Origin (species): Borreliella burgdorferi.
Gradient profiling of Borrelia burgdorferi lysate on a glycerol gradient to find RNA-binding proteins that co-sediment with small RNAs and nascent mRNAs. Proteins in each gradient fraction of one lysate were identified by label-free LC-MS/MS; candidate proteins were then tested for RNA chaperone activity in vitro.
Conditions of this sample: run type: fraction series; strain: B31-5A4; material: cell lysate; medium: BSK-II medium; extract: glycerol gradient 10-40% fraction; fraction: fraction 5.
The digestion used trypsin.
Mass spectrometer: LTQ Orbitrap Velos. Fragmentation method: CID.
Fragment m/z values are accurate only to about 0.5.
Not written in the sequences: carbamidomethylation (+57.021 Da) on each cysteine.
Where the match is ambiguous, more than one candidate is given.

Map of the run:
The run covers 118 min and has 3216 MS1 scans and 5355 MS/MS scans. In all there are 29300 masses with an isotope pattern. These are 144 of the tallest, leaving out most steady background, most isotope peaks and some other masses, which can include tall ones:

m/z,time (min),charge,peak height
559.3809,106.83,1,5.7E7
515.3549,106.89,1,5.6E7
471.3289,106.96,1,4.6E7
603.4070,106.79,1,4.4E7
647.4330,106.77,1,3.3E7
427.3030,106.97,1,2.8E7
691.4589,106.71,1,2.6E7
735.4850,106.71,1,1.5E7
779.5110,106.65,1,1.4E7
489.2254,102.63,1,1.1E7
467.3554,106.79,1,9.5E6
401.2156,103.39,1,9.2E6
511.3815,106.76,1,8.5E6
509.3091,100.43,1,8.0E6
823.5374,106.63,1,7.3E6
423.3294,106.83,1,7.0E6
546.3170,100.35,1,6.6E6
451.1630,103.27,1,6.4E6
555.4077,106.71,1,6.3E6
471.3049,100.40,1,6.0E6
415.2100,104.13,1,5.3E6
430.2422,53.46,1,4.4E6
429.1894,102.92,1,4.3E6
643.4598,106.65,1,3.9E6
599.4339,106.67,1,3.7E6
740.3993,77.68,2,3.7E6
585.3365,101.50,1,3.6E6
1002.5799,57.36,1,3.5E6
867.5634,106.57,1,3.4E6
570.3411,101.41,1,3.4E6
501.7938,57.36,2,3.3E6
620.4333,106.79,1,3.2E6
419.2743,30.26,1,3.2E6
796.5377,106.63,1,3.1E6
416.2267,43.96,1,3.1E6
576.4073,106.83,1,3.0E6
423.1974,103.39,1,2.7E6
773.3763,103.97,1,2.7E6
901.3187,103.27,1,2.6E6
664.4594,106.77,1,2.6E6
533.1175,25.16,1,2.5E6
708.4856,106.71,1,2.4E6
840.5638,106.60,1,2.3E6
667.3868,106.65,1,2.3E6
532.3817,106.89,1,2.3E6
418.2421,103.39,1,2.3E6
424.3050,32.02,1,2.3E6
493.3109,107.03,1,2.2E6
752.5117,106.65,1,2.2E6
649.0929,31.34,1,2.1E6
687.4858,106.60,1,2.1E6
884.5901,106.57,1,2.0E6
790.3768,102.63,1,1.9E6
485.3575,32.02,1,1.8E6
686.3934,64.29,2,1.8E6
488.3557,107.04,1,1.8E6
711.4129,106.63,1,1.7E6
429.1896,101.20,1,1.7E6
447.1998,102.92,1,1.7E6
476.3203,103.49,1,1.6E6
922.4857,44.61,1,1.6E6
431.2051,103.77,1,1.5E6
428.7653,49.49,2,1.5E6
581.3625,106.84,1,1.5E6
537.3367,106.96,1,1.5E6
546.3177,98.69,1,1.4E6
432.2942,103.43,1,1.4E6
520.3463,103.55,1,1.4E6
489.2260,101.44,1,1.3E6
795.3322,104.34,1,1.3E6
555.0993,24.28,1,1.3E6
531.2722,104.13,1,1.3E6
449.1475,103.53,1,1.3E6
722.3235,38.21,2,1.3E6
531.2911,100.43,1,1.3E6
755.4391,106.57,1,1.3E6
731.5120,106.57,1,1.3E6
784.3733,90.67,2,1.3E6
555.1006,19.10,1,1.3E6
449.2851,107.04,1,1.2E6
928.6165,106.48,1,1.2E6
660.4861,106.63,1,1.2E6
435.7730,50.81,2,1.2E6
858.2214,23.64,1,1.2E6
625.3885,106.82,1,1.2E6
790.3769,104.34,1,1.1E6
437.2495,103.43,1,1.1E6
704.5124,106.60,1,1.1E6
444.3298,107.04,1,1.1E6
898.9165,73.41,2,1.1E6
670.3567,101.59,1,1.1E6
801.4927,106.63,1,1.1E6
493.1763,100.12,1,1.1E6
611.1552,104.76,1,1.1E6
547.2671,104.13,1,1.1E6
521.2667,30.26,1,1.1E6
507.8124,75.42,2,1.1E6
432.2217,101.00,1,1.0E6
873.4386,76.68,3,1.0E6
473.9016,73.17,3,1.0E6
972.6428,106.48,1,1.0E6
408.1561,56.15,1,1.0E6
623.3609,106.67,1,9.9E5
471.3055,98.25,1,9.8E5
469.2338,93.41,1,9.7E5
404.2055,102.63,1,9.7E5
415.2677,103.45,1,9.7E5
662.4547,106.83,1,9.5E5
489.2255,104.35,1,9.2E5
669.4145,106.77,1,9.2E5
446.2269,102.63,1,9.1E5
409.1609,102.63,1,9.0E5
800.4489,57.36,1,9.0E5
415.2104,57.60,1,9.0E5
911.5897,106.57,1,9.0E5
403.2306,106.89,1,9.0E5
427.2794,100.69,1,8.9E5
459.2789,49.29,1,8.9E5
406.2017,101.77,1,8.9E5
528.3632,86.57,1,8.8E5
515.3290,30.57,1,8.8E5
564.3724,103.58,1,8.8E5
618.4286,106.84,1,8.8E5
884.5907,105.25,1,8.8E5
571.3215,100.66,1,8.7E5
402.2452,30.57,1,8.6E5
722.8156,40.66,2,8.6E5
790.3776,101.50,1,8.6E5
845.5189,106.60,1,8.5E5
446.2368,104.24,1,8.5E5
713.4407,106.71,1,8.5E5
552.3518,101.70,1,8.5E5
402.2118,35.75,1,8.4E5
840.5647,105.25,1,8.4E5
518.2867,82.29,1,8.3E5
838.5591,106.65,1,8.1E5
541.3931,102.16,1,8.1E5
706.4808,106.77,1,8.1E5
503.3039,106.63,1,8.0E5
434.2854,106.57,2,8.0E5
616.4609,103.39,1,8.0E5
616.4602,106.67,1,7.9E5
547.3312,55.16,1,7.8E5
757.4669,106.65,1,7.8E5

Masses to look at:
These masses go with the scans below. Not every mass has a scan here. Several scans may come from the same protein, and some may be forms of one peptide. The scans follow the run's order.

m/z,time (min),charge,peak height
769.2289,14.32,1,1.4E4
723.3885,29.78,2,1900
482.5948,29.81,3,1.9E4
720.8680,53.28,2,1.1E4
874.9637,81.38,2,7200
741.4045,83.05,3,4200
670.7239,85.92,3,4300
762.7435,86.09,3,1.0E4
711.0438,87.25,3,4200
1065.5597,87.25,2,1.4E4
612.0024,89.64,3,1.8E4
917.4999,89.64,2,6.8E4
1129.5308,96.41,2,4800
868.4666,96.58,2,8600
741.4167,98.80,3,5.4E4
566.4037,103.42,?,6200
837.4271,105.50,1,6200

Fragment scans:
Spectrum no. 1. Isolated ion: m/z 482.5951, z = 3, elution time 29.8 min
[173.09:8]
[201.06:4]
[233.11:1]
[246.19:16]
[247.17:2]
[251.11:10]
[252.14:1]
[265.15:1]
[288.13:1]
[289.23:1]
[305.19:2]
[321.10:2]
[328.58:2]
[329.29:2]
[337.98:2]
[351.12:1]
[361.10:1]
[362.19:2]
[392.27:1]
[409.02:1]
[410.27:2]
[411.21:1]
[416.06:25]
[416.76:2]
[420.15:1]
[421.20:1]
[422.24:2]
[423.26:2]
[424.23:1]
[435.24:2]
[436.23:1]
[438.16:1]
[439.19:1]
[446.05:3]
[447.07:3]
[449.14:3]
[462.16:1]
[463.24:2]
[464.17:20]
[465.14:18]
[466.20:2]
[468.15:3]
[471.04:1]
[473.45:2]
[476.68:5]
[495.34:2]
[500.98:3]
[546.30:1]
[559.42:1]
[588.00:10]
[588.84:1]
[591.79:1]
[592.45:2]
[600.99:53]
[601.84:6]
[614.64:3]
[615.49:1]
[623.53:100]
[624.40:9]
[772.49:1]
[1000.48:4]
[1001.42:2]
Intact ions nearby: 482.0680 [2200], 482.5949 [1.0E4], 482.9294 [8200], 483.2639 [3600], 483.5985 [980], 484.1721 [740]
Putative peptide: TVAGKVSEQGKDAR - 99%
Annotation: 173.09 a2, 201.06 b2, 246.19 y2, 329.29 b4, 416.06 y12 3+, 446.05 y8 2+, 449.14 y13 3+, 476.68 precursor-H2O 3+, 495.34 y9 2+, 588.00 y11 2+, 600.99 b12 2+, 623.53 y12 2+

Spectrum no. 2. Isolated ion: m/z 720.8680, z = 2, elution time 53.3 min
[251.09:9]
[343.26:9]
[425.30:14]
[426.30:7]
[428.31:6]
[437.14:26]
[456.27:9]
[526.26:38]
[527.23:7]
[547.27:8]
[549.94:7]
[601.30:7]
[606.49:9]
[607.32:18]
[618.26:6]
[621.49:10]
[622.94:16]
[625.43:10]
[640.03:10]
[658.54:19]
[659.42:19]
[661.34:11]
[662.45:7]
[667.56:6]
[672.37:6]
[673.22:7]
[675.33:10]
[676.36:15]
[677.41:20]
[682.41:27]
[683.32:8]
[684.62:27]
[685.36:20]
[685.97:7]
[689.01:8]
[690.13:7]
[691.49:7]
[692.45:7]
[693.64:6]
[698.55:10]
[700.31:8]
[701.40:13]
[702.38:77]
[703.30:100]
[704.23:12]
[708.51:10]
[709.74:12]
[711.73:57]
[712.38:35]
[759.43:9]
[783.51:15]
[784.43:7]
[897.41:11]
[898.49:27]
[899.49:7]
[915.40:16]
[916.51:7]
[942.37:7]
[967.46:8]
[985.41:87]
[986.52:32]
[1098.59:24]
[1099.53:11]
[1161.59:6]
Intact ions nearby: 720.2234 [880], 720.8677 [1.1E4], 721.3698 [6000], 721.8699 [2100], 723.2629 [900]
Putative peptide: ISAALSDTGVTYSR - 99%
Annotation: 343.26 b4, 425.30 y3, 428.31 a5, 456.27 b5, 526.26 y4, 527.23 y4 iso1, 549.94 y10 2+, 607.32 y5-H2O, 625.43 y5, 658.54 b7, 682.41 y6, 683.32 y6 iso1, 711.73 precursor-H2O 2+, 759.43 b8, 783.51 y7, 784.43 y7 iso1, 897.41 b10-H2O, 898.49 y8, 899.49 y8 iso1, 915.40 b10, 916.51 b10 iso1, 967.46 y9-H2O, 985.41 y9, 986.52 y9 iso1, 1098.59 y10, 1099.53 y10 iso1, 1161.59 b12-H2O

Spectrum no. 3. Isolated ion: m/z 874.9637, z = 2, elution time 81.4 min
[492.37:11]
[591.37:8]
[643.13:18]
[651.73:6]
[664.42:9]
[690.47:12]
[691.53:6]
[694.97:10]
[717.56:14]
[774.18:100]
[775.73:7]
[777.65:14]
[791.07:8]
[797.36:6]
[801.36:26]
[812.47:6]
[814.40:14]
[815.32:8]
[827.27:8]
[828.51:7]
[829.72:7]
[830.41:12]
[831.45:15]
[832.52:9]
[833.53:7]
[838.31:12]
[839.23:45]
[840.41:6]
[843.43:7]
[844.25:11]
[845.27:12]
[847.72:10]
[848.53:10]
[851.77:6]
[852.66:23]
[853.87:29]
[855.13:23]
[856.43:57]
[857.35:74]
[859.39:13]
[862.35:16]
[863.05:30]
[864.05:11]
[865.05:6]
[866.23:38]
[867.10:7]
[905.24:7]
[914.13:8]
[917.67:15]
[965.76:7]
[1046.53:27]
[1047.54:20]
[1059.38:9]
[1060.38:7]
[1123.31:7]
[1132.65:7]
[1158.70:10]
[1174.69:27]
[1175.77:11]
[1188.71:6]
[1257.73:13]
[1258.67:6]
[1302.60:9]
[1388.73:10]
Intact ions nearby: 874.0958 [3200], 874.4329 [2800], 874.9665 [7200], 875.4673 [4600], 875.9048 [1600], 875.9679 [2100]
Putative peptide: SDLMQKENIVVMLTK - 99%
Annotation: 492.37 y4, 591.37 y5, 690.47 y6, 691.53 y6 iso1, 694.97 b12 2+, 717.56 y12 2+, 774.18 y13 2+, 814.40 b7-H2O, 831.45 y14 2+, 866.23 precursor-H2O 2+, 917.67 y8, 1046.53 y9, 1047.54 y9 iso1, 1059.38 b9, 1060.38 b9 iso1, 1158.70 b10, 1174.69 y10, 1175.77 y10 iso1, 1257.73 b11, 1258.67 b11 iso1, 1302.60 y11, 1388.73 b12

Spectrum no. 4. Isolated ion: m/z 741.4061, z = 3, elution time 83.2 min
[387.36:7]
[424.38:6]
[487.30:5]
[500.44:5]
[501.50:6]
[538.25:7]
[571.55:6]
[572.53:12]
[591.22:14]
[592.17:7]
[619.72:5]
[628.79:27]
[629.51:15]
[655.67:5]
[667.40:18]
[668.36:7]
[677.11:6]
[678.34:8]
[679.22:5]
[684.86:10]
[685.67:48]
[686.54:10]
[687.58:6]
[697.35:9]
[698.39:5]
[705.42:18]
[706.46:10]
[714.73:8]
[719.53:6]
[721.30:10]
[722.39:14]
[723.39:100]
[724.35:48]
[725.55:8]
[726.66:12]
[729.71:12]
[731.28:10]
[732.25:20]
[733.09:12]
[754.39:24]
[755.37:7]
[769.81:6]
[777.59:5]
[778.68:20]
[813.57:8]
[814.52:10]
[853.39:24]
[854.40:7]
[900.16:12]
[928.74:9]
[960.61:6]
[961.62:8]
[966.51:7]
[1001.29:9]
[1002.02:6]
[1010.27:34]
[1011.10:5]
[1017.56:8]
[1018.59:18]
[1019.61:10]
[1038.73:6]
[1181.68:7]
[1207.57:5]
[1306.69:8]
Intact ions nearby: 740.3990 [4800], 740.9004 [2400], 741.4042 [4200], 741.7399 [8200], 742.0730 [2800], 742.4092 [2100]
Putative peptide: VLSVKENPYLLIVSENGYGK - 99%
Annotation: 424.38 y4, 538.25 y5, 572.53 b10 2+, 628.79 b11 2+, 667.40 y6, 668.36 y6 iso1, 678.34 y12 2+, 685.67 b12 2+, 754.39 y7, 755.37 y7 iso1, 778.68 b14 2+, 853.39 y8, 854.40 y8 iso1, 900.16 b16 2+, 928.74 b17 2+, 966.51 y9, 1001.29 b18-H2O 2+, 1010.27 b18 2+, 1038.73 b19 2+

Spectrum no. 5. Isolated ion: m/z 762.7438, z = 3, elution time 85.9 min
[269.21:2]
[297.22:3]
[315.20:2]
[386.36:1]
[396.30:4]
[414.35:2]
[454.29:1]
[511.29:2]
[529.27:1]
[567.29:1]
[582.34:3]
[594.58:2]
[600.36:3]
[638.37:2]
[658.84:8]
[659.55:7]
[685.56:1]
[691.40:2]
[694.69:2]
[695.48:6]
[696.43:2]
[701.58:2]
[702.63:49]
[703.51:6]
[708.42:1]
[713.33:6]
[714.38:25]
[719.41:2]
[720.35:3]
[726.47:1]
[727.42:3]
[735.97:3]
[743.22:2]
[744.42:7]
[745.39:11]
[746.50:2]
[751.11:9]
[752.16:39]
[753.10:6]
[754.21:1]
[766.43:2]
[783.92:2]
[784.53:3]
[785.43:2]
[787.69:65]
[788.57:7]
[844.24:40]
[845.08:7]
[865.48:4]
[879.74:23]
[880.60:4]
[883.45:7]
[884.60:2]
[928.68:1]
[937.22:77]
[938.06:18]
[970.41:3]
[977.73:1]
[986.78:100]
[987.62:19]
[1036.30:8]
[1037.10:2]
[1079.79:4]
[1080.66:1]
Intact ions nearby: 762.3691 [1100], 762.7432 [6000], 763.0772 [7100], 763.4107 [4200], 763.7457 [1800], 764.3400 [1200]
Putative peptide: AGSVVDAIAVSEDDEILLVSKR - 99%
Annotation: 297.22 b4-H2O, 396.30 b5-H2O, 414.35 b5, 582.34 b7-H2O, 594.58 y10 2+, 600.36 b7, 658.84 y11 2+, 702.63 y12 2+, 713.33 b8, 714.38 y20-H2O 3+ or y20-NH3 3+, 752.16 y13 2+, 766.43 b9-H2O, 784.53 b9, 785.43 b9 iso1, 787.69 y14 2+, 844.24 y15 2+, 865.48 b10-H2O, 879.74 y16 2+, 883.45 b10, 884.60 b10 iso1, 937.22 y17 2+, 970.41 b11, 986.78 y18 2+, 1036.30 y19 2+, 1079.79 y20 2+

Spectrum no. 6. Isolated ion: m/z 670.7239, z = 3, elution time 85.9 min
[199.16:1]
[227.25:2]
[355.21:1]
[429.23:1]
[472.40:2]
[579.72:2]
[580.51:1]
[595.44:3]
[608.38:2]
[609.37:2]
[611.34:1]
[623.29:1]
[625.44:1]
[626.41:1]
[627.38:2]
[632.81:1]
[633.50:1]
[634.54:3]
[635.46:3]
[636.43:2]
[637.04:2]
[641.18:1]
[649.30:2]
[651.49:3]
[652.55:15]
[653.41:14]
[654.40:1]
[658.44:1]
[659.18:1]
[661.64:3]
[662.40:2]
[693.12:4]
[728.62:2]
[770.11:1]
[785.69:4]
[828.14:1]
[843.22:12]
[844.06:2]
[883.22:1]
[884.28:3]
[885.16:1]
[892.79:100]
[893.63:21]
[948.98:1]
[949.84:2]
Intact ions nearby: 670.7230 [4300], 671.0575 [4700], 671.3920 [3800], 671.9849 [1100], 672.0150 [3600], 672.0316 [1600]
Putative peptide: IIVDNALINDEKSILLAR - 99%
Annotation: 472.40 y4, 595.44 y16 3+, 693.12 y12 2+, 728.62 y13 2+, 785.69 y14 2+, 843.22 y15 2+, 892.79 y16 2+

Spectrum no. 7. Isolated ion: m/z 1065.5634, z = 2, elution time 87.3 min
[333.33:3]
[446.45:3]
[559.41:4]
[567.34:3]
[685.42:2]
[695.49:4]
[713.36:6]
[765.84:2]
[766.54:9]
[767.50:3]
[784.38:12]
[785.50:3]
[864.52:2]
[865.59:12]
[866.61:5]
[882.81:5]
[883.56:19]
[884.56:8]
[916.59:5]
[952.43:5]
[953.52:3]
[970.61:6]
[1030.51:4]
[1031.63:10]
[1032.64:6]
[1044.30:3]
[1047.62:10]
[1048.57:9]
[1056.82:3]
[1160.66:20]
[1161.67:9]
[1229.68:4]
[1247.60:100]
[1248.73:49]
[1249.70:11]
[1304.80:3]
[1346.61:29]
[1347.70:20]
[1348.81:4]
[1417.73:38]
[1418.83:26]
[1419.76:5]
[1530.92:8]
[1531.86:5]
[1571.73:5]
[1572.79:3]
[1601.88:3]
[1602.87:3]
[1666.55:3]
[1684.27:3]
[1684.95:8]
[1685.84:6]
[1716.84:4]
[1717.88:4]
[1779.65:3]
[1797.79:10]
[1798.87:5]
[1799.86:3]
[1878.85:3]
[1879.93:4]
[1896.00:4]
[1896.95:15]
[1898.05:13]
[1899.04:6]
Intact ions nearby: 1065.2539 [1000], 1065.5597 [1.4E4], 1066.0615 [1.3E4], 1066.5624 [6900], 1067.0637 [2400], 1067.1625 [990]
Relative to scan 5, this peptide measures about 156.10 Da lighter. The peaks in common include that scan's b8, b9, b10 and b11. Moved by the same mass, divided by the ion's charge: that scan's y15 2+ to 765.84 (y14 2+ here).
Putative peptide: AGSVVDAIAVSEDDEILLVSK - 99%
Annotation: 333.33 y3, 446.45 y4, 559.41 y5, 685.42 a8, 695.49 b8-H2O, 713.36 b8, 765.84 y14 2+, 784.38 b9, 785.50 b9 iso1, 865.59 b10-H2O, 866.61 b10-H2O iso1, 883.56 b10, 884.56 b10 iso1, 916.59 y8, 952.43 b11-H2O, 953.52 b11-H2O iso1, 970.61 b11, 1031.63 y9, 1032.64 y9 iso1, 1160.66 y10, 1161.67 y10 iso1, 1229.68 y11-H2O, 1247.60 y11, 1248.73 y11 iso1, 1346.61 y12, 1347.70 y12 iso1, 1417.73 y13, 1418.83 y13 iso1, 1530.92 y14, 1531.86 y14 iso1, 1571.73 b16, 1572.79 b16 iso1, 1601.88 y15, 1602.87 y15 iso1, 1684.95 b17, 1685.84 b17 iso1, 1716.84 y16, 1717.88 y16 iso1, 1797.79 b18, 1878.85 b19-H2O, 1896.95 b19, 1898.05 b19 iso1

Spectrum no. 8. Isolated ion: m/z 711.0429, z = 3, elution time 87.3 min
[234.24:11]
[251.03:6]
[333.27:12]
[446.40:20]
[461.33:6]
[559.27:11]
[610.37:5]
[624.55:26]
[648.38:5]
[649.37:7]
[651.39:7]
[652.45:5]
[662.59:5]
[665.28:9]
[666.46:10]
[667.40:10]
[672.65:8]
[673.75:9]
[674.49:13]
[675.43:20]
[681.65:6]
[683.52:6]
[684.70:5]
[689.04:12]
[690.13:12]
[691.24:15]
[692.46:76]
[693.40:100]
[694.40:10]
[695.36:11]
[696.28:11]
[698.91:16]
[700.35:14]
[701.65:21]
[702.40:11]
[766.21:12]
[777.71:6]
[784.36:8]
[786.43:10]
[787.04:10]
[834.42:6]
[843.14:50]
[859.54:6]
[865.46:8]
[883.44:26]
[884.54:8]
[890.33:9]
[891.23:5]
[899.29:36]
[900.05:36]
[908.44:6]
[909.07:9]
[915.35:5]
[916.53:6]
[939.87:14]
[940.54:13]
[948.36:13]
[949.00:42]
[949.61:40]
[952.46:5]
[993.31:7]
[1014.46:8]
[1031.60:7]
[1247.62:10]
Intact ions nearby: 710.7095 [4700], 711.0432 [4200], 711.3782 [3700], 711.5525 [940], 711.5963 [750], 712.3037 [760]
Putative peptide: AGSVVDAIAVSEDDEILLVSK at M+1 - 99%
Annotation: 234.24 y2, 333.27 y3, 446.40 y4, 559.27 y5, 624.55 y11 2+, 672.65 y6, 673.75 y12 2+, 695.36 b8-H2O, 700.35 y13-H2O 2+, 766.21 y14 2+, 784.36 b9, 786.43 b16 2+, 843.14 b17 2+, 865.46 b10-H2O, 883.44 b10, 884.54 b10 iso1, 899.29 b18 2+, 908.44 y17 2+, 916.53 y8, 949.00 b19 2+, 952.46 b11-H2O, 1014.46 y9-NH3, 1031.60 y9, 1247.62 y11

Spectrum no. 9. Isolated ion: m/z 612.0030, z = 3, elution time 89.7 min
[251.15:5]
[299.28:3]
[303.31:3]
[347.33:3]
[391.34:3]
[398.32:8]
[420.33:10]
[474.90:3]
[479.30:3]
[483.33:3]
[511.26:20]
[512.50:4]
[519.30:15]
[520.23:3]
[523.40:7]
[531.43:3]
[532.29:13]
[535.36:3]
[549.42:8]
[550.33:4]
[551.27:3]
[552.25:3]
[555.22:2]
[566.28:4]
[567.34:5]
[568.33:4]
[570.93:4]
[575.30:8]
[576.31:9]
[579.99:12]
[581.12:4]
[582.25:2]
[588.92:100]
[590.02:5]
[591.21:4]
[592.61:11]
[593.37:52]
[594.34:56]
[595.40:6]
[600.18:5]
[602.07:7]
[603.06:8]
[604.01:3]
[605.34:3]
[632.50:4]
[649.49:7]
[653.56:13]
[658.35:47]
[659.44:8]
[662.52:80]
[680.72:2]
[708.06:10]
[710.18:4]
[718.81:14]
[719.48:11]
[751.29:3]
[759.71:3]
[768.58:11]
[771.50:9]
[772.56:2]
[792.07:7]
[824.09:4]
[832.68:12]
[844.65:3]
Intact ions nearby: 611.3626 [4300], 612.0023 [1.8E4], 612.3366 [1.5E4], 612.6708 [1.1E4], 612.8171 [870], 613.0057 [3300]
Putative peptide: GIQVLFLDNDSLVSVSK - 99%
Annotation: 299.28 b3, 398.32 b4, 420.33 y4, 474.90 y9 2+, 511.26 b5, 519.30 y5, 520.23 y5 iso1, 532.29 y10 2+, 549.42 b10-H2O 2+, 579.99 y11-H2O 2+, 588.92 y11 2+, 632.50 y6, 653.56 y12-H2O 2+, 658.35 b6 or b12 2+, 662.52 y12 2+, 708.06 b13 2+, 718.81 y13 2+, 719.48 y7, 768.58 y14 2+, 771.50 b7, 772.56 b7 iso1, 832.68 y15 2+

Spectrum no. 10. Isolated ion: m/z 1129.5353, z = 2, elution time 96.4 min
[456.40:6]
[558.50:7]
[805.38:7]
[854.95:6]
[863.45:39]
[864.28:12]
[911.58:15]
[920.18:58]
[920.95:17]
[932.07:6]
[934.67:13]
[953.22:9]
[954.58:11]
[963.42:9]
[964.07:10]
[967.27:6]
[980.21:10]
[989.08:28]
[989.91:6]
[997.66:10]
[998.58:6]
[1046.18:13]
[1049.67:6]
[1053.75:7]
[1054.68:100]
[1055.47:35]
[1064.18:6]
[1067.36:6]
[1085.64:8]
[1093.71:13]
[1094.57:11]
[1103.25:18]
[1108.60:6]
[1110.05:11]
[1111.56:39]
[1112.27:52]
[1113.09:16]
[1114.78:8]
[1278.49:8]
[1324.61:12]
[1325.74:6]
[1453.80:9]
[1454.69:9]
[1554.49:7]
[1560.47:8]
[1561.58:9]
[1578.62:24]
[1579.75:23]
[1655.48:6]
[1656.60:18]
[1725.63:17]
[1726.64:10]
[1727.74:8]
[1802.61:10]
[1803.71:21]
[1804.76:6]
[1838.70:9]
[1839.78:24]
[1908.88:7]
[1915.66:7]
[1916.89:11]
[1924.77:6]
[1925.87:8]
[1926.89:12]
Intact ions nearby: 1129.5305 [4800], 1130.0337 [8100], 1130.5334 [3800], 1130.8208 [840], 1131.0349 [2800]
Putative peptide: QTLIFTTEDDNNWFLSSIN - 99%
Annotation: 456.40 b4, 805.38 b7, 934.67 b8, 963.42 y8-NH3, 980.21 y8, 1049.67 b9, 1278.49 b11, 1324.61 y11, 1325.74 y11 iso1, 1453.80 y12, 1454.69 y12 iso1, 1561.58 b13-NH3, 1578.62 b13, 1579.75 b13 iso1, 1725.63 b14, 1726.64 b14 iso1, 1802.61 y15, 1838.70 b15, 1908.88 b16-NH3, 1925.87 b16, 1926.89 b16 iso1

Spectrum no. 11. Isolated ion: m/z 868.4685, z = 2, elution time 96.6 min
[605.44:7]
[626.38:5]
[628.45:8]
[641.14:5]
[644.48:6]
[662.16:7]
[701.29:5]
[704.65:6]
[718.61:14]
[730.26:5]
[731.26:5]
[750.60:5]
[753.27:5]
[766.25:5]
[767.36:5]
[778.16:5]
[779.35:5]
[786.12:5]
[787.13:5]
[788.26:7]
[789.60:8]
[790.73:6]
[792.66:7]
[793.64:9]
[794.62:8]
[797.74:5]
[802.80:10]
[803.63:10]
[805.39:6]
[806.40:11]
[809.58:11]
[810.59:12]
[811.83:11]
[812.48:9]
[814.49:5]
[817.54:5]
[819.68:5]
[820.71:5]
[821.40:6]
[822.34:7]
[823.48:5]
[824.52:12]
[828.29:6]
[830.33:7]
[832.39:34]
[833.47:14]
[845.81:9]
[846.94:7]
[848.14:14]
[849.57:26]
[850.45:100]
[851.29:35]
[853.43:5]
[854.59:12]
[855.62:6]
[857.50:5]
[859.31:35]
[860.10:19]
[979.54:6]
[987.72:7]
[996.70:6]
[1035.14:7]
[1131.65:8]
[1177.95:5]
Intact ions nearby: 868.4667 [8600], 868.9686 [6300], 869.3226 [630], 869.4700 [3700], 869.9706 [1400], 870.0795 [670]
Putative peptide: unassigned

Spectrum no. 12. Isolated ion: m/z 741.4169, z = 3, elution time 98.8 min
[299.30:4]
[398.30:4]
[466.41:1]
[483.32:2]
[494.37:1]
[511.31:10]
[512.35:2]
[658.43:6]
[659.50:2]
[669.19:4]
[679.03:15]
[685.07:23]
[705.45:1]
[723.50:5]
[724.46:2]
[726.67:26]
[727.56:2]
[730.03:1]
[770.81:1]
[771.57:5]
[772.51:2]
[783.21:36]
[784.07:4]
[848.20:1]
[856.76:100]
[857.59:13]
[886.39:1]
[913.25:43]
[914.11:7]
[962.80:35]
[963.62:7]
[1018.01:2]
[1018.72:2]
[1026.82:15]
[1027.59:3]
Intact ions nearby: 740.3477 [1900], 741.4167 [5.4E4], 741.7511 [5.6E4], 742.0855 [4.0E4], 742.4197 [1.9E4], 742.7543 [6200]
Against scan 9, this peptide measures about 388.24 Da heavier. Recurring here: scan 9's b3, b4, b5 and b7. Moved by the same mass, divided by the ion's charge: that scan's y9 2+ to 669.19 (y12 2+ here), y10 2+ to 726.67 (y13 2+ here), y11 2+ to 783.21 (y14 2+ here), y12 2+ to 856.76 (y15 2+ here), y13 2+ to 913.25 (y16 2+ here).
Putative peptide: GIQVLFLDNDSLVSVSKFIK - 90%
Annotation: 299.30 b3, 398.30 b4, 483.32 a5, 511.31 b5, 512.35 b5 iso1, 658.43 b6, 659.50 b6 iso1, 669.19 y12 2+, 679.03 y18-H2O 3+, 685.07 y18 3+, 726.67 y13 2+, 771.57 b7, 772.51 b7 iso1, 783.21 y14 2+, 856.76 y15 2+, 913.25 y16 2+, 962.80 y17 2+, 1026.82 y18 2+

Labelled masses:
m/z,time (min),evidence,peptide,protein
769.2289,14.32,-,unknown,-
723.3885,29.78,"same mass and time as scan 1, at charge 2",TVAGKVSEQGKDAR,gyrA
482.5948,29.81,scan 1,TVAGKVSEQGKDAR,gyrA
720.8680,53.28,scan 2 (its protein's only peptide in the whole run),ISAALSDTGVTYSR,rplT (rests on one peptide)
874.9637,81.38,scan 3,SDLMQKENIVVMLTK,gyrA
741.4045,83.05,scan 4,VLSVKENPYLLIVSENGYGK,gyrA
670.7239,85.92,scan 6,IIVDNALINDEKSILLAR,rny
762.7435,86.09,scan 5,AGSVVDAIAVSEDDEILLVSKR,gyrA
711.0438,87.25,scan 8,AGSVVDAIAVSEDDEILLVSK at M+1,gyrA
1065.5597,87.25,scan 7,AGSVVDAIAVSEDDEILLVSK,gyrA
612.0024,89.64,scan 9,GIQVLFLDNDSLVSVSK,gyrA
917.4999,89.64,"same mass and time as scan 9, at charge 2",GIQVLFLDNDSLVSVSK,gyrA
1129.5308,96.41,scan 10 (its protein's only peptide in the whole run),QTLIFTTEDDNNWFLSSIN,Uncharacterized protein (O51254) (rests on one peptide)
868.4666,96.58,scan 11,unknown,-
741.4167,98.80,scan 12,GIQVLFLDNDSLVSVSKFIK,gyrA
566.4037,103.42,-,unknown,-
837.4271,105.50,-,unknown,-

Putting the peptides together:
- Scans 1, 3, 4, 5, 7, 8, 9 and 12: 7 peptides of DNA gyrase subunit A (gyrA, O51396). These scans cover residues 500-514, 704-723, 750-771 and 777-810 of its 810 residues.